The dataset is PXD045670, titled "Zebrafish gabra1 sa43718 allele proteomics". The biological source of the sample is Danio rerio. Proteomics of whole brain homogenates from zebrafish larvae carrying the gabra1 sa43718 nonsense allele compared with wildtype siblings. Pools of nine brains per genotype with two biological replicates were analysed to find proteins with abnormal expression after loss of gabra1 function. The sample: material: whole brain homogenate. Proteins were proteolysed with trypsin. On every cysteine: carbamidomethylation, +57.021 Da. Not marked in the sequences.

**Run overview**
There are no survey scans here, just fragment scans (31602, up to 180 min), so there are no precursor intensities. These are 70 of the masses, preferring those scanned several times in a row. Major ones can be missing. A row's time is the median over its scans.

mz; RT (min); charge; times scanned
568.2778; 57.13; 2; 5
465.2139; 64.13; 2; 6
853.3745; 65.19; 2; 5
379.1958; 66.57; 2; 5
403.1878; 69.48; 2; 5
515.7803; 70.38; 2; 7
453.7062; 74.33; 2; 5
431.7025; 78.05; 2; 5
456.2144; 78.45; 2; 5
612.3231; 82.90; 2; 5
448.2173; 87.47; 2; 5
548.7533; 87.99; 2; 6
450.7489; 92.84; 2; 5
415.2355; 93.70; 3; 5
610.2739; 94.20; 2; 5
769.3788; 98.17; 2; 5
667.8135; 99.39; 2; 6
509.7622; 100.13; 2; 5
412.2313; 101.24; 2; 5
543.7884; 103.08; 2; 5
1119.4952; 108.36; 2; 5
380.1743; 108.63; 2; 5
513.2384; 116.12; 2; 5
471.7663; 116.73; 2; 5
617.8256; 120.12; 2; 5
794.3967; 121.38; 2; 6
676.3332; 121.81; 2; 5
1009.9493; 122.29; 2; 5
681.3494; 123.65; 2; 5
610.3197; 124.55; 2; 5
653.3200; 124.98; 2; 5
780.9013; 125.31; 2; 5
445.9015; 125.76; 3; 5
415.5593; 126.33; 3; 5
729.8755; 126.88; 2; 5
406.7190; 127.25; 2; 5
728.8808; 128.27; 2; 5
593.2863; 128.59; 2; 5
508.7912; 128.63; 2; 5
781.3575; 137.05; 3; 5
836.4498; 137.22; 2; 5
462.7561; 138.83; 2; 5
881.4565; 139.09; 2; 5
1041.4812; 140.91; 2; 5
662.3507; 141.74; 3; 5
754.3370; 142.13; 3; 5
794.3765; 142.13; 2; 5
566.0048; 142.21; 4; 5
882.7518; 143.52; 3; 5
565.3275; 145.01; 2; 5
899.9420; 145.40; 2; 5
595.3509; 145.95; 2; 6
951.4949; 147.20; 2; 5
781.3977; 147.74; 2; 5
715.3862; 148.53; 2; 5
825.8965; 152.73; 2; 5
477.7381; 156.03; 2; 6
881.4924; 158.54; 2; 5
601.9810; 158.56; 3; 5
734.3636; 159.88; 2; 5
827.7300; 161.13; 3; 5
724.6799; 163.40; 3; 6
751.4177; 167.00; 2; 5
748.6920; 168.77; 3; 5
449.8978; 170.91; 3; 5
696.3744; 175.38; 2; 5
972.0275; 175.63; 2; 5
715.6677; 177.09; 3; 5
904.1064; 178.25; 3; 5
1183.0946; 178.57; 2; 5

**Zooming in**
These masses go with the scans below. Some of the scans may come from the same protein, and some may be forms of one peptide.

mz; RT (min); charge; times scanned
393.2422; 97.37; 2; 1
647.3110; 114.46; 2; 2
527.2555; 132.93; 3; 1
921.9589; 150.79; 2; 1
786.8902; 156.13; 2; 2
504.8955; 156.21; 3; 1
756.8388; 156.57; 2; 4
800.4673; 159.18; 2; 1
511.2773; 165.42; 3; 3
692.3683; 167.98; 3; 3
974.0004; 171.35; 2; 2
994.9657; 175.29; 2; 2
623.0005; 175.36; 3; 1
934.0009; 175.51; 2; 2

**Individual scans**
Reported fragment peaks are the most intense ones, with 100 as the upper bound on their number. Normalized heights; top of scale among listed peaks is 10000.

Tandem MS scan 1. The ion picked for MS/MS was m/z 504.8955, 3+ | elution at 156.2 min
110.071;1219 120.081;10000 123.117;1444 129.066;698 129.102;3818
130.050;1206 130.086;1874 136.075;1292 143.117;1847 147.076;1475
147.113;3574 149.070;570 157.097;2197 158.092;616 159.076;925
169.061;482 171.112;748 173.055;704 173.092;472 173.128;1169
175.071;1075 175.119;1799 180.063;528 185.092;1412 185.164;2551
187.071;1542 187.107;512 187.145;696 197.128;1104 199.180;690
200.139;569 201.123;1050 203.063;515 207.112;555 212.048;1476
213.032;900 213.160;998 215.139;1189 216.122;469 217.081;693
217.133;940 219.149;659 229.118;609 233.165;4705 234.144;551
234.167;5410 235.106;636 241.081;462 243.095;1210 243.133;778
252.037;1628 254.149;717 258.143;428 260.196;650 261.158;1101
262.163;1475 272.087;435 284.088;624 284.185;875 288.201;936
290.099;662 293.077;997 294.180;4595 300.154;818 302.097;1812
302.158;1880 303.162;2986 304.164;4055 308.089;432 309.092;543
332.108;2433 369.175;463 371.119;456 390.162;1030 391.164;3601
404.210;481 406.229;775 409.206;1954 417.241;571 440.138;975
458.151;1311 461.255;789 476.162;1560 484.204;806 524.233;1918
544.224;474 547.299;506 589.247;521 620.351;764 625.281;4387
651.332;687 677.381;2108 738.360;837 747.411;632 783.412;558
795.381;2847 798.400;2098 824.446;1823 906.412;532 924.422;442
Fragment ions: 147.113 y_1 +K; 294.180 y_2 +F; 409.206 y_3 +D; 524.233 y_4 +D; 625.281 y_5 +T; 738.360 y_6 +L; 795.381 y_7 +G; 924.422 y_8 +E; 175.071 b_2 +SS; 290.099 b_3 +D; 476.162 b_5 +GE; 589.247 b_6 +I; 129.102 y_1-H2O; 130.086 y_1-NH3; 906.412 y_8-H2O; 272.087 b_3-H2O; 458.151 b_5-H2O; 147.076 a_2; 284.088 int DGE-H2O; 300.154 int GEI; 302.097 int DGE; 332.108 int TDD; 120.081 immonium F
Proposed peptide: SSDGEIEGLTDDFK
Probability correct: 0.99
Protein: Acidic leucine-rich nuclear phosphoprotein 32 family member E (anp32e, Q6NUW5)

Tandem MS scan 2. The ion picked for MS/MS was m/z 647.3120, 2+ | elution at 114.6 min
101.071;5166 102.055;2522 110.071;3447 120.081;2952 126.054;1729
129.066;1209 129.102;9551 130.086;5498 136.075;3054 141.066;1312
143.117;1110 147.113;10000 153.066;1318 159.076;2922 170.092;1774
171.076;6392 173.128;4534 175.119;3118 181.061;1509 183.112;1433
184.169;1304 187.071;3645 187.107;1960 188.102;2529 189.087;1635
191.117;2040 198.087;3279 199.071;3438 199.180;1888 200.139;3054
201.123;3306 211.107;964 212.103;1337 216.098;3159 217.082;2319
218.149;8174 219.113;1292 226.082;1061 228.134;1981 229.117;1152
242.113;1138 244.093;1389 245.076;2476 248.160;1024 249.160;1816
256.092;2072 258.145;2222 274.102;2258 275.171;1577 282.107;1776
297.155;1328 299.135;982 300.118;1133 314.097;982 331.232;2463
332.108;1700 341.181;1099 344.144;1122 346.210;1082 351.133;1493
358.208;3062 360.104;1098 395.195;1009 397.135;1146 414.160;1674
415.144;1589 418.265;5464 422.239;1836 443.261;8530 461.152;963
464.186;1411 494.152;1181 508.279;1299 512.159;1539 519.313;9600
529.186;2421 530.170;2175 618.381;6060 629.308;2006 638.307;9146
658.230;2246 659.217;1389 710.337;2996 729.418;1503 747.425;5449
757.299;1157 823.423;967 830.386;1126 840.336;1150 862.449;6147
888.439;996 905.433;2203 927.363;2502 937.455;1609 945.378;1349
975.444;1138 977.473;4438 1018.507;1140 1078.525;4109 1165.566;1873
Fragment ions: 147.113 y_1 +K; 218.149 y_2 +A; 331.232 y_3 +L; 418.265 y_4 +S; 519.313 y_5 +T; 618.381 y_6 +V; 747.425 y_7 +E; 862.449 y_8 +D; 977.473 y_9 +D; 1078.525 y_10 +T; 1165.566 y_11 +S; 216.098 b_2 +QS; 129.102 y_1-H2O; 130.086 y_1-NH3; 200.139 y_2-H2O; 201.123 y_2-NH3; 729.418 y_7-H2O; 198.087 b_2-H2O; 199.071 b_2-NH3; 299.135 b_3-H2O; 300.118 b_3-NH3; 414.160 b_4-H2O; 415.144 b_4-NH3; 529.186 b_5-H2O; 530.170 b_5-NH3; 658.230 b_6-H2O; 659.217 b_6-NH3; 757.299 b_7-H2O; 945.378 b_9-H2O; 101.071 a_1; 188.102 a_2; 638.307 parent-H2O 2+; 171.076 int ST-H2O; 189.087 int ST; 211.107 int EV-H2O; 217.082 int TD; 229.117 int EV; 245.076 int DE; 314.097 int TDD-H2O; 332.108 int TDD; 344.144 int DEV; 360.104 int DDE; 461.152 int TDDE; 102.055 immonium E
Proposed peptide: QSTDDEVTSLAK
Probability correct: 0.99
Protein: Transcription elongation factor (tcea1, Q7T3C1)

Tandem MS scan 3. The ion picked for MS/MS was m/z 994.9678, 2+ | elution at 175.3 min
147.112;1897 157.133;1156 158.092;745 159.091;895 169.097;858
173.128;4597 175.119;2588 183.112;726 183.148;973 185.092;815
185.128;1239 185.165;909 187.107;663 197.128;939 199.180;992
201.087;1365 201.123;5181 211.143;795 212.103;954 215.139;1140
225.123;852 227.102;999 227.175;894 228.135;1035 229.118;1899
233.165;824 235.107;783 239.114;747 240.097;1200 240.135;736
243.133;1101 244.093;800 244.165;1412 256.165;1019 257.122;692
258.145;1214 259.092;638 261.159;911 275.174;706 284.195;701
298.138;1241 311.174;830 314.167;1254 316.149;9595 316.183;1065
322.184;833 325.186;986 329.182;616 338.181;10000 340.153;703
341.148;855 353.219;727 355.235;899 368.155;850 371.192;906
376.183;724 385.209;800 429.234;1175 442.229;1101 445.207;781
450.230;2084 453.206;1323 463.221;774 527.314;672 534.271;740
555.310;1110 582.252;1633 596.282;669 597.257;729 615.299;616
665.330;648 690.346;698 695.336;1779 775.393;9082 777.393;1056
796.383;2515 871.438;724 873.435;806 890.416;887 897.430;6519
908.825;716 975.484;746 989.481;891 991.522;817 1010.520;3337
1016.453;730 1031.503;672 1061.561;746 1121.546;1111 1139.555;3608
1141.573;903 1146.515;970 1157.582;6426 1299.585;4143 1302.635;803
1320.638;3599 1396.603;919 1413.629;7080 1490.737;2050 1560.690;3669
Fragment ions: 175.119 y_1 +R; 338.181 y_2 +Y; 453.206 y_3 +D; 582.252 y_4 +E; 695.336 y_5 +L; 796.383 y_6 +T; 897.430 y_7 +T; 1010.520 y_8 +I; 1139.555 y_9 +E; 1299.585 y_10 +C; 1413.629 y_11 +N; 1560.690 y_12 +F; 201.123 b_2 +SL; 316.149 b_3 +D; 429.234 b_4 +L; 690.346 b_6 +FN; 158.092 y_1-NH3; 1121.546 y_9-H2O; 1396.603 y_11-NH3; 183.112 b_2-H2O; 298.138 b_3-H2O; 173.128 a_2; 197.128 int IT-H2O; 215.139 int IT; 225.123 int EI-H2O; 229.118 int LD; 233.165 int LF-CO; 243.133 int EI; 261.159 int LF; 376.183 int DLF
Proposed peptide: SLDLFNCEITTLEDYR
Probability correct: 0.99
Protein: Acidic leucine-rich nuclear phosphoprotein 32 family member E (anp32e, Q6NUW5)

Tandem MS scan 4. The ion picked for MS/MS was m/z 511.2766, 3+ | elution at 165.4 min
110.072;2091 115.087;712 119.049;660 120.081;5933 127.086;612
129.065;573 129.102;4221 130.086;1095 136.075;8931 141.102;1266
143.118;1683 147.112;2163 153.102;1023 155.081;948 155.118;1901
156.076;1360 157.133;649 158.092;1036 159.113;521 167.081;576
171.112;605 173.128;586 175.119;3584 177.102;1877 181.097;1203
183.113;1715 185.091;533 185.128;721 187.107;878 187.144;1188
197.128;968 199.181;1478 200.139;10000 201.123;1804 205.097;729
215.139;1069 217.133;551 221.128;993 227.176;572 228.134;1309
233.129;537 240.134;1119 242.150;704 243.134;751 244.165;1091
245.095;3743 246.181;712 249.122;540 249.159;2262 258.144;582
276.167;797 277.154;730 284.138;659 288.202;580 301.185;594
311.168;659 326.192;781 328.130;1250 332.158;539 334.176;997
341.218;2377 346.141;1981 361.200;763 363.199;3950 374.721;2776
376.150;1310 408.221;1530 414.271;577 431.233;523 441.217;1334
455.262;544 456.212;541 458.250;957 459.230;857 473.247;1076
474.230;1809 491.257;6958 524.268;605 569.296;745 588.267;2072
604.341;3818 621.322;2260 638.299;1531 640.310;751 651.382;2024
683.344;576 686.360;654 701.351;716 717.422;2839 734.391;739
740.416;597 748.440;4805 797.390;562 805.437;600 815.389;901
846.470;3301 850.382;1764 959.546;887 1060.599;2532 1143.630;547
Fragment ions: 175.119 y_1 +R; 276.167 y_2 +T; 363.199 y_3 +S; 491.257 y_4 +Q; 604.341 y_5 +L; 717.422 y_6 +L; 846.470 y_7 +E; 959.546 y_8 +L; 1060.599 y_9 +T; 228.134 b_2 +NI; 686.360 b_6; 815.389 b_7 +E; 158.092 y_1-NH3; 473.247 y_4-H2O; 474.230 y_4-NH3; 1143.630 y_10-CH4SO; 408.221 b_4-CH4SO; 797.390 b_7-H2O; 200.139 a_2; 328.130 int PM[+15.9949]T-H2O; 346.141 int PM[+15.9949]T; 459.230 int IPM[+15.9949]T; 588.267 int PM[+15.9949]TLE; 701.351 int PM[+15.9949]TLEL
Proposed peptide: NIPM[+15.9949]TLELLQSTR
Probability correct: 0.99
Protein: Transcription elongation factor (tcea1, Q7T3C1)

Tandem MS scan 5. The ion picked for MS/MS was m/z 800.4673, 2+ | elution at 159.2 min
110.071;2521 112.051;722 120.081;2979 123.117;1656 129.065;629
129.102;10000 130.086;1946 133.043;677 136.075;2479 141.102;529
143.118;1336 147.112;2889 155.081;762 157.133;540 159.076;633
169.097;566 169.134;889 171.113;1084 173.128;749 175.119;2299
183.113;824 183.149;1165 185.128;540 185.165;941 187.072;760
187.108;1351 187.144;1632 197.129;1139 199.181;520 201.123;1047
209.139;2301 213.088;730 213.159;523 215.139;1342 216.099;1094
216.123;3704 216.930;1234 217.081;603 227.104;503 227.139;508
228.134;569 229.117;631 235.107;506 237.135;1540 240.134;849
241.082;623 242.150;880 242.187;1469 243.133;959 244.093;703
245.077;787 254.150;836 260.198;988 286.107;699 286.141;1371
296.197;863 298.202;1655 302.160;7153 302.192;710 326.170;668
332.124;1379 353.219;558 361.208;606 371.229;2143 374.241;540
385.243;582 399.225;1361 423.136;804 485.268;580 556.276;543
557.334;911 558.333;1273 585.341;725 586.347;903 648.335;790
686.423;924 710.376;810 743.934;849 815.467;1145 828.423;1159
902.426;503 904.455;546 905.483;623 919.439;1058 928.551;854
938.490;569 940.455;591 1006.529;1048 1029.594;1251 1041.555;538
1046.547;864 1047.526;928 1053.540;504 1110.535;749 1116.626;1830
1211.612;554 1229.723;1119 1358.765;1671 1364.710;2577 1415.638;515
Fragment ions: 147.112 y_1 +K; 260.198 y_2 +L; 374.241 y_3 +N; 686.423 y_6 +ALQ; 815.467 y_7 +E; 928.551 y_8 +L; 1029.594 y_9 +T; 1116.626 y_10 +S; 1229.723 y_11 +L; 1358.765 y_12 +E; 743.934 y_13 2+ +K; 242.187 b_2 +IK; 371.229 b_3 +E; 129.102 y_1-H2O; 130.086 y_1-NH3; 485.268 y_4-NH3; 399.225 y_7-H2O 2+; 353.219 b_3-H2O
Proposed peptide: IKELSTLEALQNLK
Probability correct: 0.99
Protein: Acidic leucine-rich nuclear phosphoprotein 32 family member E (anp32e, Q6NUW5)

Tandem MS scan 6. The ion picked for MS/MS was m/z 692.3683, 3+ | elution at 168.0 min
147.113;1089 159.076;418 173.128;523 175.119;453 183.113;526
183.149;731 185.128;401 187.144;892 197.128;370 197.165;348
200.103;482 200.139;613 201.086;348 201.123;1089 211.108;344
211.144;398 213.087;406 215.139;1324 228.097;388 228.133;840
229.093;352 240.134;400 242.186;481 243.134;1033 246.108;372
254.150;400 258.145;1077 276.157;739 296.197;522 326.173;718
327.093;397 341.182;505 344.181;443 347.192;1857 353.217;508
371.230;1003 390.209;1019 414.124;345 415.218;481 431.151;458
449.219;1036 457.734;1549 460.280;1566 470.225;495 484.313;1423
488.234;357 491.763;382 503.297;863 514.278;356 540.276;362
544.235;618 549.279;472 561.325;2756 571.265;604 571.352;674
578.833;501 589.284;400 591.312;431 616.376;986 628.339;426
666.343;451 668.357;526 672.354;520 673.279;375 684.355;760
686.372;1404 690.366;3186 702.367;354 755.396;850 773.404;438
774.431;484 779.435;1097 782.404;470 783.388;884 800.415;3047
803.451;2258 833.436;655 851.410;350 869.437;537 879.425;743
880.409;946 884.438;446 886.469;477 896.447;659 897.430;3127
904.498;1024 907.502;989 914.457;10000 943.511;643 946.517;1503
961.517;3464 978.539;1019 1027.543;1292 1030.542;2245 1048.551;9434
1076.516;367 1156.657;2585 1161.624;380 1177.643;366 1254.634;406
Fragment ions: 147.113 y_1 +K; 276.157 y_2 +E; 347.192 y_3 +A; 460.280 y_4 +L; 561.325 y_5 +T; 690.366 y_6 +E; 803.451 y_7 +L; 904.498 y_8 +T; 961.517 y_9 +G; 1048.551 y_10 +S; 242.186 b_2 +KL; 371.230 b_3 +E; 484.313 b_4 +L; 686.372 b_6 +SD; 800.415 b_7 +N; 914.457 b_8 +N; 457.734 b_8 2+; 1027.543 b_9 +I; 514.278 b_9 2+; 258.145 y_2-H2O; 672.354 y_6-H2O; 943.511 y_9-H2O; 1030.542 y_10-H2O; 353.217 b_3-H2O; 668.357 b_6-H2O; 782.404 b_7-H2O; 783.388 b_7-NH3; 896.447 b_8-H2O; 897.430 b_8-NH3; 449.219 b_8-NH3 2+; 549.279 b_10-NH3 2+; 1254.634 b_12-H2O; 684.355 b_13-H2O 2+; 886.469 a_8; 159.076 int GT; 173.128 int LS-CO; 183.113 int LS-H2O; 185.128 int LA; 187.144 int TL-CO; 197.128 int TL-H2O; 200.139 int NI-CO; 201.086 int AE; 201.123 int LS; 215.139 int TL; 228.097 int SGT-H2O; 228.133 int NI; 229.093 int NN; 243.134 int LE; 246.108 int SGT; 326.173 int TLE-H2O; 344.181 int TLE; 415.218 int ETLA; 431.151 int SDNN
Proposed peptide: KLELSDNNISGTLETLAEK
Probability correct: 0.99
Protein: Acidic leucine-rich nuclear phosphoprotein 32 family member E (anp32e, Q6NUW5)

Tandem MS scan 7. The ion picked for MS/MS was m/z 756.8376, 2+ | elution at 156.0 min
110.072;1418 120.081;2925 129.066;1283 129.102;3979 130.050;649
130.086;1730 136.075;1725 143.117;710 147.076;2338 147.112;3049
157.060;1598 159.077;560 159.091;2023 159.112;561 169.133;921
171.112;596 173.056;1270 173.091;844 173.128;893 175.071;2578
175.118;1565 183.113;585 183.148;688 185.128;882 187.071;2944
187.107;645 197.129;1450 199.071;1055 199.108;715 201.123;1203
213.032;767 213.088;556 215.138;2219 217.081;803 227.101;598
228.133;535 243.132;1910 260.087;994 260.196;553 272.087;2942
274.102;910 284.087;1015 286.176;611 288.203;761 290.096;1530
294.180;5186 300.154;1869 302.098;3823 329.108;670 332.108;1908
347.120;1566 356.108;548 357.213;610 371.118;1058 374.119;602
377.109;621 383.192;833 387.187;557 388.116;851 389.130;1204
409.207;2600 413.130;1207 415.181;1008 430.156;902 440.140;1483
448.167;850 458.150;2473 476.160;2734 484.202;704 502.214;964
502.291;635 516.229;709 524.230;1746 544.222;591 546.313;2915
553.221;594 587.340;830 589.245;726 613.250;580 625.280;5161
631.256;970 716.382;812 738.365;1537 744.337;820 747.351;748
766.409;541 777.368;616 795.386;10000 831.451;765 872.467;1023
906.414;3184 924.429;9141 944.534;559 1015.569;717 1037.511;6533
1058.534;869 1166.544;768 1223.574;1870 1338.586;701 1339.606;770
The same neutral mass as scan 1, at another charge and at about the same time. Shared peaks include scan 1's y_1, y_2, y_3, y_4, y_5, y_6, y_7 and y_8.
Fragment ions: 147.112 y_1 +K; 294.180 y_2 +F; 409.207 y_3 +D; 524.230 y_4 +D; 625.280 y_5 +T; 738.365 y_6 +L; 795.386 y_7 +G; 924.429 y_8 +E; 1037.511 y_9 +I; 1166.544 y_10 +E; 1223.574 y_11 +G; 175.071 b_2 +SS; 290.096 b_3 +D; 347.120 b_4 +G; 476.160 b_5 +E; 589.245 b_6 +I; 129.102 y_1-H2O; 130.086 y_1-NH3; 777.368 y_7-H2O; 906.414 y_8-H2O; 157.060 b_2-H2O; 272.087 b_3-H2O; 329.108 b_4-H2O; 458.150 b_5-H2O; 147.076 a_2; 448.167 a_5; 143.117 int GL-CO; 159.077 int GE-CO; 171.112 int GL; 173.056 int DG; 187.071 int GE; 197.129 int LT-H2O; 199.071 int TD-H2O; 215.138 int LT; 217.081 int TD; 243.132 int EI; 260.087 int SDG; 284.087 int DGE-H2O; 300.154 int GEI; 302.098 int DGE; 332.108 int TDD; 387.187 int GLTD; 389.130 int SDGE; 415.181 int DGEI; 120.081 immonium F
Proposed peptide: SSDGEIEGLTDDFK
Probability correct: 0.99
Protein: Acidic leucine-rich nuclear phosphoprotein 32 family member E (anp32e, Q6NUW5)

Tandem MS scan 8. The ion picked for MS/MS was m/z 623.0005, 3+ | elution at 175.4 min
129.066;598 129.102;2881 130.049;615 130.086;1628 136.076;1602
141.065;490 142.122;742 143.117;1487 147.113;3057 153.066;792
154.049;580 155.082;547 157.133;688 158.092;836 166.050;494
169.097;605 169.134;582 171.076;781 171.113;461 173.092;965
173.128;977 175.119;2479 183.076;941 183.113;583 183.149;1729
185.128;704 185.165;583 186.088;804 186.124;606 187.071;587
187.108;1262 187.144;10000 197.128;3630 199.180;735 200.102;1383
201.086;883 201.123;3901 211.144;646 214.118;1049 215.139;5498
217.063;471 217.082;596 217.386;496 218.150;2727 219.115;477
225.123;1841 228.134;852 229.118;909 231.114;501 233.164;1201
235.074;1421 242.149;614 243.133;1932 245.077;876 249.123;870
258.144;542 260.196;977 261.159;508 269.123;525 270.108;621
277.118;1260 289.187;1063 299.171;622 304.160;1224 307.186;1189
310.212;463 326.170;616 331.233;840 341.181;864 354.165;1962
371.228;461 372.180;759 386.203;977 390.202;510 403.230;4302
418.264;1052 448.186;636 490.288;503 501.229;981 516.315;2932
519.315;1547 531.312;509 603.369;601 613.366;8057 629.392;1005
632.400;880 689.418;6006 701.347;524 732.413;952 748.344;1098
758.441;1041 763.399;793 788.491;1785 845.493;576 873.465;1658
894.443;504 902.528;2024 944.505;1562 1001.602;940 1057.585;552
Fragment ions: 147.113 y_1 +K; 218.150 y_2 +A; 331.233 y_3 +L; 418.264 y_4 +S; 519.315 y_5 +T; 632.400 y_6 +L; 689.418 y_7 +G; 788.491 y_8 +V; 902.528 y_9 +N; 1001.602 y_10 +V; 243.133 b_2 +EL; 372.180 b_3 +E; 129.102 y_1-H2O; 130.086 y_1-NH3; 201.123 y_2-NH3; 225.123 b_2-H2O; 354.165 b_3-H2O; 501.229 b_4-H2O; 701.347 b_6-H2O; 215.139 a_2; 371.228 int VGLT; 390.202 int LEF; 448.186 int SM[+15.9949]VN
Proposed peptide: ELEFLSM[+15.9949]VNVGLTSLAK
Probability correct: 0.99
Protein: Acidic leucine-rich nuclear phosphoprotein 32 family member E (anp32e, Q6NUW5)

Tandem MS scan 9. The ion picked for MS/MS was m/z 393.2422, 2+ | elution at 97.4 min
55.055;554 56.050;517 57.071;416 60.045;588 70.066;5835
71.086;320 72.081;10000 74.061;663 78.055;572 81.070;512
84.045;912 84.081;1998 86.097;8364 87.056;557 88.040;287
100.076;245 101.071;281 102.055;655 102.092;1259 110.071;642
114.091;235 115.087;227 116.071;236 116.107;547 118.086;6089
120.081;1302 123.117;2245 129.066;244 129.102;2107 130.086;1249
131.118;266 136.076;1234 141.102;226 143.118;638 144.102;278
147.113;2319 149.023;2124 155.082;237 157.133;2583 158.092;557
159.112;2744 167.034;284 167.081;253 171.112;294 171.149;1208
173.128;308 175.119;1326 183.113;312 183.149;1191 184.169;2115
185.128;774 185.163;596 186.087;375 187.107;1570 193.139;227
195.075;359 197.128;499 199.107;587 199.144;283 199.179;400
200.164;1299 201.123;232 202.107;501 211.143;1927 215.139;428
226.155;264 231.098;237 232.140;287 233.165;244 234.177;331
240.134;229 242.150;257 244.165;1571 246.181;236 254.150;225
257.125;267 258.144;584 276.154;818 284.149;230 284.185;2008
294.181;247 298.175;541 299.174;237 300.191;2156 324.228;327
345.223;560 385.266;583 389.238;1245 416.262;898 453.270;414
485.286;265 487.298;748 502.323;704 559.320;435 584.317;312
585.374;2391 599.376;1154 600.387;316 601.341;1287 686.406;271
Fragment ions: 147.113 y_1 +K; 276.154 y_2 +E; 389.238 y_3 +I; 502.323 y_4 +L; 599.376 y_5 +P; 300.191 y_5 2+; 686.406 y_6 +S; 187.107 b_2 +VS; 129.102 y_1-H2O; 130.086 y_1-NH3; 258.144 y_2-H2O; 159.112 a_2; 298.175 int SPL; 324.228 int PLI; 453.270 int PLIE; 60.045 immonium S; 70.066 immonium P; 72.081 immonium V; 84.045 immonium E-H2O; 84.081 immonium K-NH3; 86.097 immonium L/I; 102.055 immonium E
Proposed peptide: VSPLIEK
Probability correct: 0.99
Protein: Protein disulfide-isomerase A5 (pdia5, A8WG75)

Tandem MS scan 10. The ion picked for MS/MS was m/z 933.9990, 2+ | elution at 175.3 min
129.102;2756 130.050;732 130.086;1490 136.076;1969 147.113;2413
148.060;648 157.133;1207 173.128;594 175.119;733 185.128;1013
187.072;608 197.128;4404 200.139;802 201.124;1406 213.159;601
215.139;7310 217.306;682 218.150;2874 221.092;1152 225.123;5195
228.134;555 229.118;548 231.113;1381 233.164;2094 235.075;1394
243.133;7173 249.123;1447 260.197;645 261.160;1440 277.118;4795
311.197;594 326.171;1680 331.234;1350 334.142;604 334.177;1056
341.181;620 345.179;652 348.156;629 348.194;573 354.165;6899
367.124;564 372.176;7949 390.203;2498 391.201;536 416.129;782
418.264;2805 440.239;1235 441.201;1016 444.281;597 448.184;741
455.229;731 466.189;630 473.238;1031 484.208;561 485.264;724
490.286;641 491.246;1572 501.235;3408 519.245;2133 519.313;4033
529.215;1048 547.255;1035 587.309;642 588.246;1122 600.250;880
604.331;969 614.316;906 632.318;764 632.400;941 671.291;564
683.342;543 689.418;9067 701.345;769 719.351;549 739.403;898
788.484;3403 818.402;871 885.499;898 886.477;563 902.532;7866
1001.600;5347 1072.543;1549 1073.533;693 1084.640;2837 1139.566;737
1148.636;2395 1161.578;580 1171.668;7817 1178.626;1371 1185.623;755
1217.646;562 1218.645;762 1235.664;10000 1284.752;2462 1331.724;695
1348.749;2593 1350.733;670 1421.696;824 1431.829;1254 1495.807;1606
The same neutral mass as scan 8, at another charge and at about the same time. The peaks in common include scan 8's y_3, y_4, y_5, y_6, y_7, y_8, y_9 and y_10.
Fragment ions: 147.113 y_1 +K; 218.150 y_2 +A; 331.234 y_3 +L; 418.264 y_4 +S; 519.313 y_5 +T; 632.400 y_6 +L; 689.418 y_7 +G; 788.484 y_8 +V; 902.532 y_9 +N; 1001.600 y_10 +V; 1148.636 y_11 +M[+15.9949]; 1235.664 y_12 +S; 1348.749 y_13 +L; 1495.807 y_14 +F; 243.133 b_2 +EL; 372.176 b_3 +E; 519.245 b_4 +F; 719.351 b_6 +LS; 129.102 y_1-H2O; 130.086 y_1-NH3; 200.139 y_2-H2O; 201.124 y_2-NH3; 885.499 y_9-NH3; 1084.640 y_11-CH4SO; 1171.668 y_12-CH4SO; 1217.646 y_12-H2O; 1218.645 y_12-NH3; 1284.752 y_13-CH4SO; 1331.724 y_13-NH3; 739.403 y_14-H2O 2+; 225.123 b_2-H2O; 354.165 b_3-H2O; 501.235 b_4-H2O; 614.316 b_5-H2O; 701.345 b_6-H2O; 215.139 a_2; 491.246 a_4; 157.133 int LA-CO; 185.128 int LA; 233.164 int FL-CO; 235.075 int SM[+15.9949]; 249.123 int EF-CO; 261.160 int FL; 277.118 int EF; 334.142 int SM[+15.9949]V; 348.156 int LSM[+15.9949]; 348.194 int FLS; 390.203 int LEF; 448.184 int SM[+15.9949]VN
Proposed peptide: ELEFLSM[+15.9949]VNVGLTSLAK
Probability correct: 0.99
Protein: Acidic leucine-rich nuclear phosphoprotein 32 family member E (anp32e, Q6NUW5)

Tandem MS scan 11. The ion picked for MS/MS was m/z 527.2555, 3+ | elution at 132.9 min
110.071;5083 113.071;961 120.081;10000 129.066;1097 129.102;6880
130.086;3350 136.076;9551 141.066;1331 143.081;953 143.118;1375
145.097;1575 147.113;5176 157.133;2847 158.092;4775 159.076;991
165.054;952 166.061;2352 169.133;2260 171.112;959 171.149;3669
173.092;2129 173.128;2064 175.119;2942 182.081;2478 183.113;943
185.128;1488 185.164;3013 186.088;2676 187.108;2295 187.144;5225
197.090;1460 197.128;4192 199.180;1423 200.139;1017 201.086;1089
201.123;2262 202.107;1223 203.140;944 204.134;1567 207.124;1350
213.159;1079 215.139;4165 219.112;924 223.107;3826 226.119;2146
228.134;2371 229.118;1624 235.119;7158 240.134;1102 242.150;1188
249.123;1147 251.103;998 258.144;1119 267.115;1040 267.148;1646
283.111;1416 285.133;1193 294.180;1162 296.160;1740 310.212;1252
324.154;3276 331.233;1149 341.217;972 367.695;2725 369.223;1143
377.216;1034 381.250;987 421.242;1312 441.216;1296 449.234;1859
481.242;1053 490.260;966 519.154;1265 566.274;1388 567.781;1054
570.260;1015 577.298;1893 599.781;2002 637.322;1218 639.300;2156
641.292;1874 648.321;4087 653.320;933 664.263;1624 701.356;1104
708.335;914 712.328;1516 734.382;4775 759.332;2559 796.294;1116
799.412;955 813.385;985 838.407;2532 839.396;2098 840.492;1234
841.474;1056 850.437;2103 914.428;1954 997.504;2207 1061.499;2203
Fragment ions: 147.113 y_1 +K; 294.180 y_2 +F; 441.216 y_3 +M[+15.9949]; 570.260 y_4 +E; 641.292 y_5 +A; 712.328 y_6 +A; 813.385 y_7 +T; 914.428 y_8 +T; 1061.499 y_9 +F; 599.781 y_10 2+ +H; 186.088 b_2 +NA; 129.102 y_1-H2O; 130.086 y_1-NH3; 377.216 y_3-CH4SO; 577.298 y_5-CH4SO; 997.504 y_9-CH4SO; 567.781 y_10-CH4SO 2+; 639.300 y_11-H2O 2+; 267.148 b_3-H2O; 708.335 b_13-H2O 2+; 158.092 a_2; 110.071 immonium H; 120.081 immonium F
Proposed peptide: NAVPHFTTAAEM[+15.9949]FK
Probability correct: 0.99
Protein: Protein disulfide-isomerase A5 (pdia5, A8WG75)

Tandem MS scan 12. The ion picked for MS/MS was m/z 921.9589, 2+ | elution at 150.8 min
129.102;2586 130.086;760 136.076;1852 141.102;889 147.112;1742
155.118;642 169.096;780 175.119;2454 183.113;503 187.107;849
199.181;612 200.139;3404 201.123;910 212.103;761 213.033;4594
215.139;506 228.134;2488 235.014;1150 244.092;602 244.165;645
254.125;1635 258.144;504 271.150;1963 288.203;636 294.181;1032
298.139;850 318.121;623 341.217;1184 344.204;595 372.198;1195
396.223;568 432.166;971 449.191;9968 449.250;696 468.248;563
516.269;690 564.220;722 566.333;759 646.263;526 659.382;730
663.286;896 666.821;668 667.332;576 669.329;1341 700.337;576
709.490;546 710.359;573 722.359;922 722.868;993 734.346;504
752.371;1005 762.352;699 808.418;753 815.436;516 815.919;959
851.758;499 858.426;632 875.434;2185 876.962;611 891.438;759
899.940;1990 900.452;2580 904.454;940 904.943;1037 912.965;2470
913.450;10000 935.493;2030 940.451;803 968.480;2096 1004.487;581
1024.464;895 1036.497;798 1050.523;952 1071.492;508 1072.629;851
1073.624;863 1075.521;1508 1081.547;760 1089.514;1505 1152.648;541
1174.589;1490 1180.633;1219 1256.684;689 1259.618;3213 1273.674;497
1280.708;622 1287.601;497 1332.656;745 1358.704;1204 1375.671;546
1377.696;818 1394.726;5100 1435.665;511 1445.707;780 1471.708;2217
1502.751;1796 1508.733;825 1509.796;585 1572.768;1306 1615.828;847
Fragment ions: 175.119 y_1 +R; 449.191 y_3 +NC; 564.220 y_4 +D; 663.286 y_5 +V; 762.352 y_6 +V; 875.434 y_7 +L; 1004.487 y_8 +E; 1075.521 y_9 +A; 1174.589 y_10 +V; 1471.708 y_13 +PAE; 1572.768 y_14 +T; 271.150 b_2 +NR; 372.198 b_3 +T; 669.329 b_6 +PAE; 968.480 b_9 +VAE; 1081.547 b_10 +L; 1180.633 b_11 +V; 1394.726 b_13 +VD; 318.121 y_2-NH3; 432.166 y_3-NH3; 646.263 y_5-NH3; 254.125 b_2-NH3; 1377.696 b_13-NH3; 344.204 a_3; 912.965 parent-H2O 2+; 913.450 parent-NH3 2+; 141.102 int PA-CO; 169.096 int PA; 298.139 int PAE; 468.248 int PAEVA
Proposed peptide: NRTPAEVAELVVDNCR
Probability correct: 0.99
Protein: Acidic leucine-rich nuclear phosphoprotein 32 family member E (anp32e, Q6NUW5)

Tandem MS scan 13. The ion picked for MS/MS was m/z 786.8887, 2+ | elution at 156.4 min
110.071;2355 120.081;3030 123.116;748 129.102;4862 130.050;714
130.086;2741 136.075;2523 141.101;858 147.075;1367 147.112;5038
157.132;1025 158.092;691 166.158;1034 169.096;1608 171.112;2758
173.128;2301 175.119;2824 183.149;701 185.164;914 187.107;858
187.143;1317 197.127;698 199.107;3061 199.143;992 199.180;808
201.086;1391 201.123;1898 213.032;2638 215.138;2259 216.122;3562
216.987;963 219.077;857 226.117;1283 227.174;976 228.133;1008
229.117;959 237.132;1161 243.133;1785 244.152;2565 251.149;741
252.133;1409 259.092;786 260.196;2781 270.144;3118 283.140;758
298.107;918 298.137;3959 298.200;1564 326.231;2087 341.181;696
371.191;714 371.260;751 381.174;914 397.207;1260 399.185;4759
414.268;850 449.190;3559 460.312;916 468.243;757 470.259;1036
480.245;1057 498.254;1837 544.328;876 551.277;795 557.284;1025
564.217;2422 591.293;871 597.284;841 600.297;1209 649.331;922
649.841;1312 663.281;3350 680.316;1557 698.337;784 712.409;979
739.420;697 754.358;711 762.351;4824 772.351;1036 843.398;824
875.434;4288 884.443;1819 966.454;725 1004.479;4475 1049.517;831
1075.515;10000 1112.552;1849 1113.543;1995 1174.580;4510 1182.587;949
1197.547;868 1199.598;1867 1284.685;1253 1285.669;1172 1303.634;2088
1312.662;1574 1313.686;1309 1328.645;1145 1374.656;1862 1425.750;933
Against scan 12, this peptide measures about 270.14 Da lighter. The peaks in common include scan 12's y_3, y_4, y_5, y_6, y_7, y_8, y_9 and y_10. Moved by the same mass: that scan's b_6 to 399.185 (b_4 here), b_9 to 698.337 (b_7 here).
Fragment ions: 175.119 y_1 +R; 449.190 y_3 +NC; 564.217 y_4 +D; 663.281 y_5 +V; 762.351 y_6 +V; 875.434 y_7 +L; 1004.479 y_8 +E; 1075.515 y_9 +A; 1174.580 y_10 +V; 1303.634 y_11 +E; 1374.656 y_12 +A; 199.107 b_2 +TP; 270.144 b_3 +A; 399.185 b_4 +E; 498.254 b_5 +V; 698.337 b_7 +AE; 158.092 y_1-NH3; 252.133 b_3-H2O; 381.174 b_4-H2O; 480.245 b_5-H2O; 551.277 b_6-H2O; 680.316 b_7-H2O; 171.112 a_2; 371.191 a_4; 470.259 a_5; 298.137 int PAE; 397.207 int PAEV; 468.243 int PAEVA; 597.284 int PAEVAE
Proposed peptide: TPAEVAELVVDNCR
Probability correct: 0.99
Protein: Acidic leucine-rich nuclear phosphoprotein 32 family member E (anp32e, Q6NUW5)

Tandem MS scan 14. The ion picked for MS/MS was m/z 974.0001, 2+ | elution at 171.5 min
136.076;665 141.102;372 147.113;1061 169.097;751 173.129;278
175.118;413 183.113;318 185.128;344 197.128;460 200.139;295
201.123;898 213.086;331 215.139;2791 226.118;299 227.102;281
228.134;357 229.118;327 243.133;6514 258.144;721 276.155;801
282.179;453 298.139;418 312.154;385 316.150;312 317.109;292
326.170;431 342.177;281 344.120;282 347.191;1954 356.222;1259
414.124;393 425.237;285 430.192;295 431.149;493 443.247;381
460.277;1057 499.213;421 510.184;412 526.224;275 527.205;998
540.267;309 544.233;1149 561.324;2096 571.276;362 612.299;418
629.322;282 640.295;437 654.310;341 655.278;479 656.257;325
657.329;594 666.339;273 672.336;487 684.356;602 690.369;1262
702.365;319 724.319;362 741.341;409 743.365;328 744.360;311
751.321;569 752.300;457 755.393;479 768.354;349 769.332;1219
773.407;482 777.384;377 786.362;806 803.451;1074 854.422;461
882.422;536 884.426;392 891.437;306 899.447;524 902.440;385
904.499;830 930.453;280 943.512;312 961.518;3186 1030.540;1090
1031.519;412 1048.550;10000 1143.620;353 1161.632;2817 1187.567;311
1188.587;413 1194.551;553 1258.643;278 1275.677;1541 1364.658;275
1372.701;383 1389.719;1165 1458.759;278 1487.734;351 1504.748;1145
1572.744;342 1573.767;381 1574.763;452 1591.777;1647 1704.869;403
Against scan 6, the neutral mass is about 128.10 Da lighter. Shared peaks include scan 6's y_3, y_4, y_5, y_6, y_7, y_8, y_9 and y_10. Moved by the same mass: scan 6's b_3 to 243.133 (b_2 here), b_4 to 356.222 (b_3 here), b_8 to 786.362 (b_7 here), b_9 to 899.447 (b_8 here).
Fragment ions: 147.113 y_1 +K; 276.155 y_2 +E; 347.191 y_3 +A; 460.277 y_4 +L; 561.324 y_5 +T; 690.369 y_6 +E; 803.451 y_7 +L; 904.499 y_8 +T; 961.518 y_9 +G; 1048.550 y_10 +S; 1161.632 y_11 +I; 1275.677 y_12 +N; 1389.719 y_13 +N; 1504.748 y_14 +D; 1591.777 y_15 +S; 1704.869 y_16 +L; 243.133 b_2 +LE; 356.222 b_3 +L; 443.247 b_4 +S; 786.362 b_7 +DNN; 899.447 b_8 +I; 1487.734 b_14; 258.144 y_2-H2O; 943.512 y_9-H2O; 1030.540 y_10-H2O; 1031.519 y_10-NH3; 1143.620 y_11-H2O; 1258.643 y_12-NH3; 1372.701 y_13-NH3; 744.360 y_14-NH3 2+; 1573.767 y_15-H2O; 1574.763 y_15-NH3; 425.237 b_4-H2O; 540.267 b_5-H2O; 654.310 b_6-H2O; 768.354 b_7-H2O; 769.332 b_7-NH3; 882.422 b_8-NH3; 215.139 a_2; 173.129 int LS-CO; 183.113 int LS-H2O; 185.128 int LA; 200.139 int NI-CO; 201.123 int LS; 228.134 int NI; 298.139 int LSD-H2O; 316.150 int LSD; 317.109 int SDN; 342.177 int NNI; 344.120 int DNN; 430.192 int LSDN; 431.149 int SDNN
Proposed peptide: LELSDNNISGTLETLAEK
Probability correct: 0.99
Protein: Acidic leucine-rich nuclear phosphoprotein 32 family member E (anp32e, Q6NUW5)

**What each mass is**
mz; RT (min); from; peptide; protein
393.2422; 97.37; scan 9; VSPLIEK; pdia5
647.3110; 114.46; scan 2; QSTDDEVTSLAK; tcea1
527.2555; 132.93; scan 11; NAVPHFTTAAEM[+15.9949]FK; pdia5
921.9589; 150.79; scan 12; NRTPAEVAELVVDNCR; anp32e
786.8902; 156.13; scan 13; TPAEVAELVVDNCR; anp32e
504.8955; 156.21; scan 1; SSDGEIEGLTDDFK; anp32e
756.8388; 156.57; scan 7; SSDGEIEGLTDDFK; anp32e
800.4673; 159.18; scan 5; IKELSTLEALQNLK; anp32e
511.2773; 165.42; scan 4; NIPM[+15.9949]TLELLQSTR; tcea1
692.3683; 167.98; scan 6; KLELSDNNISGTLETLAEK; anp32e
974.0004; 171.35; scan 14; LELSDNNISGTLETLAEK; anp32e
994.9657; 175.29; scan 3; SLDLFNCEITTLEDYR; anp32e
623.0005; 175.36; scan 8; ELEFLSM[+15.9949]VNVGLTSLAK; anp32e
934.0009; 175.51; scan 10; ELEFLSM[+15.9949]VNVGLTSLAK; anp32e

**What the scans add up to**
- Scans 1, 3, 5, 6, 7, 8, 10, 12, 13 and 14: 8 peptides of Acidic leucine-rich nuclear phosphoprotein 32 family member E (anp32e, Q6NUW5). These scans cover residues 13-59, 68-86, 100-113 and 117-132 of its 250 residues.
- Scans 2 and 4: 2 peptides of Transcription elongation factor (tcea1, Q7T3C1). These scans cover residues 37-49 and 60-71 of its 309 residues.
- Scans 9 and 11: 2 peptides of Protein disulfide-isomerase A5 (pdia5, A8WG75). These scans cover residues 34-40 and 440-453 of its 528 residues.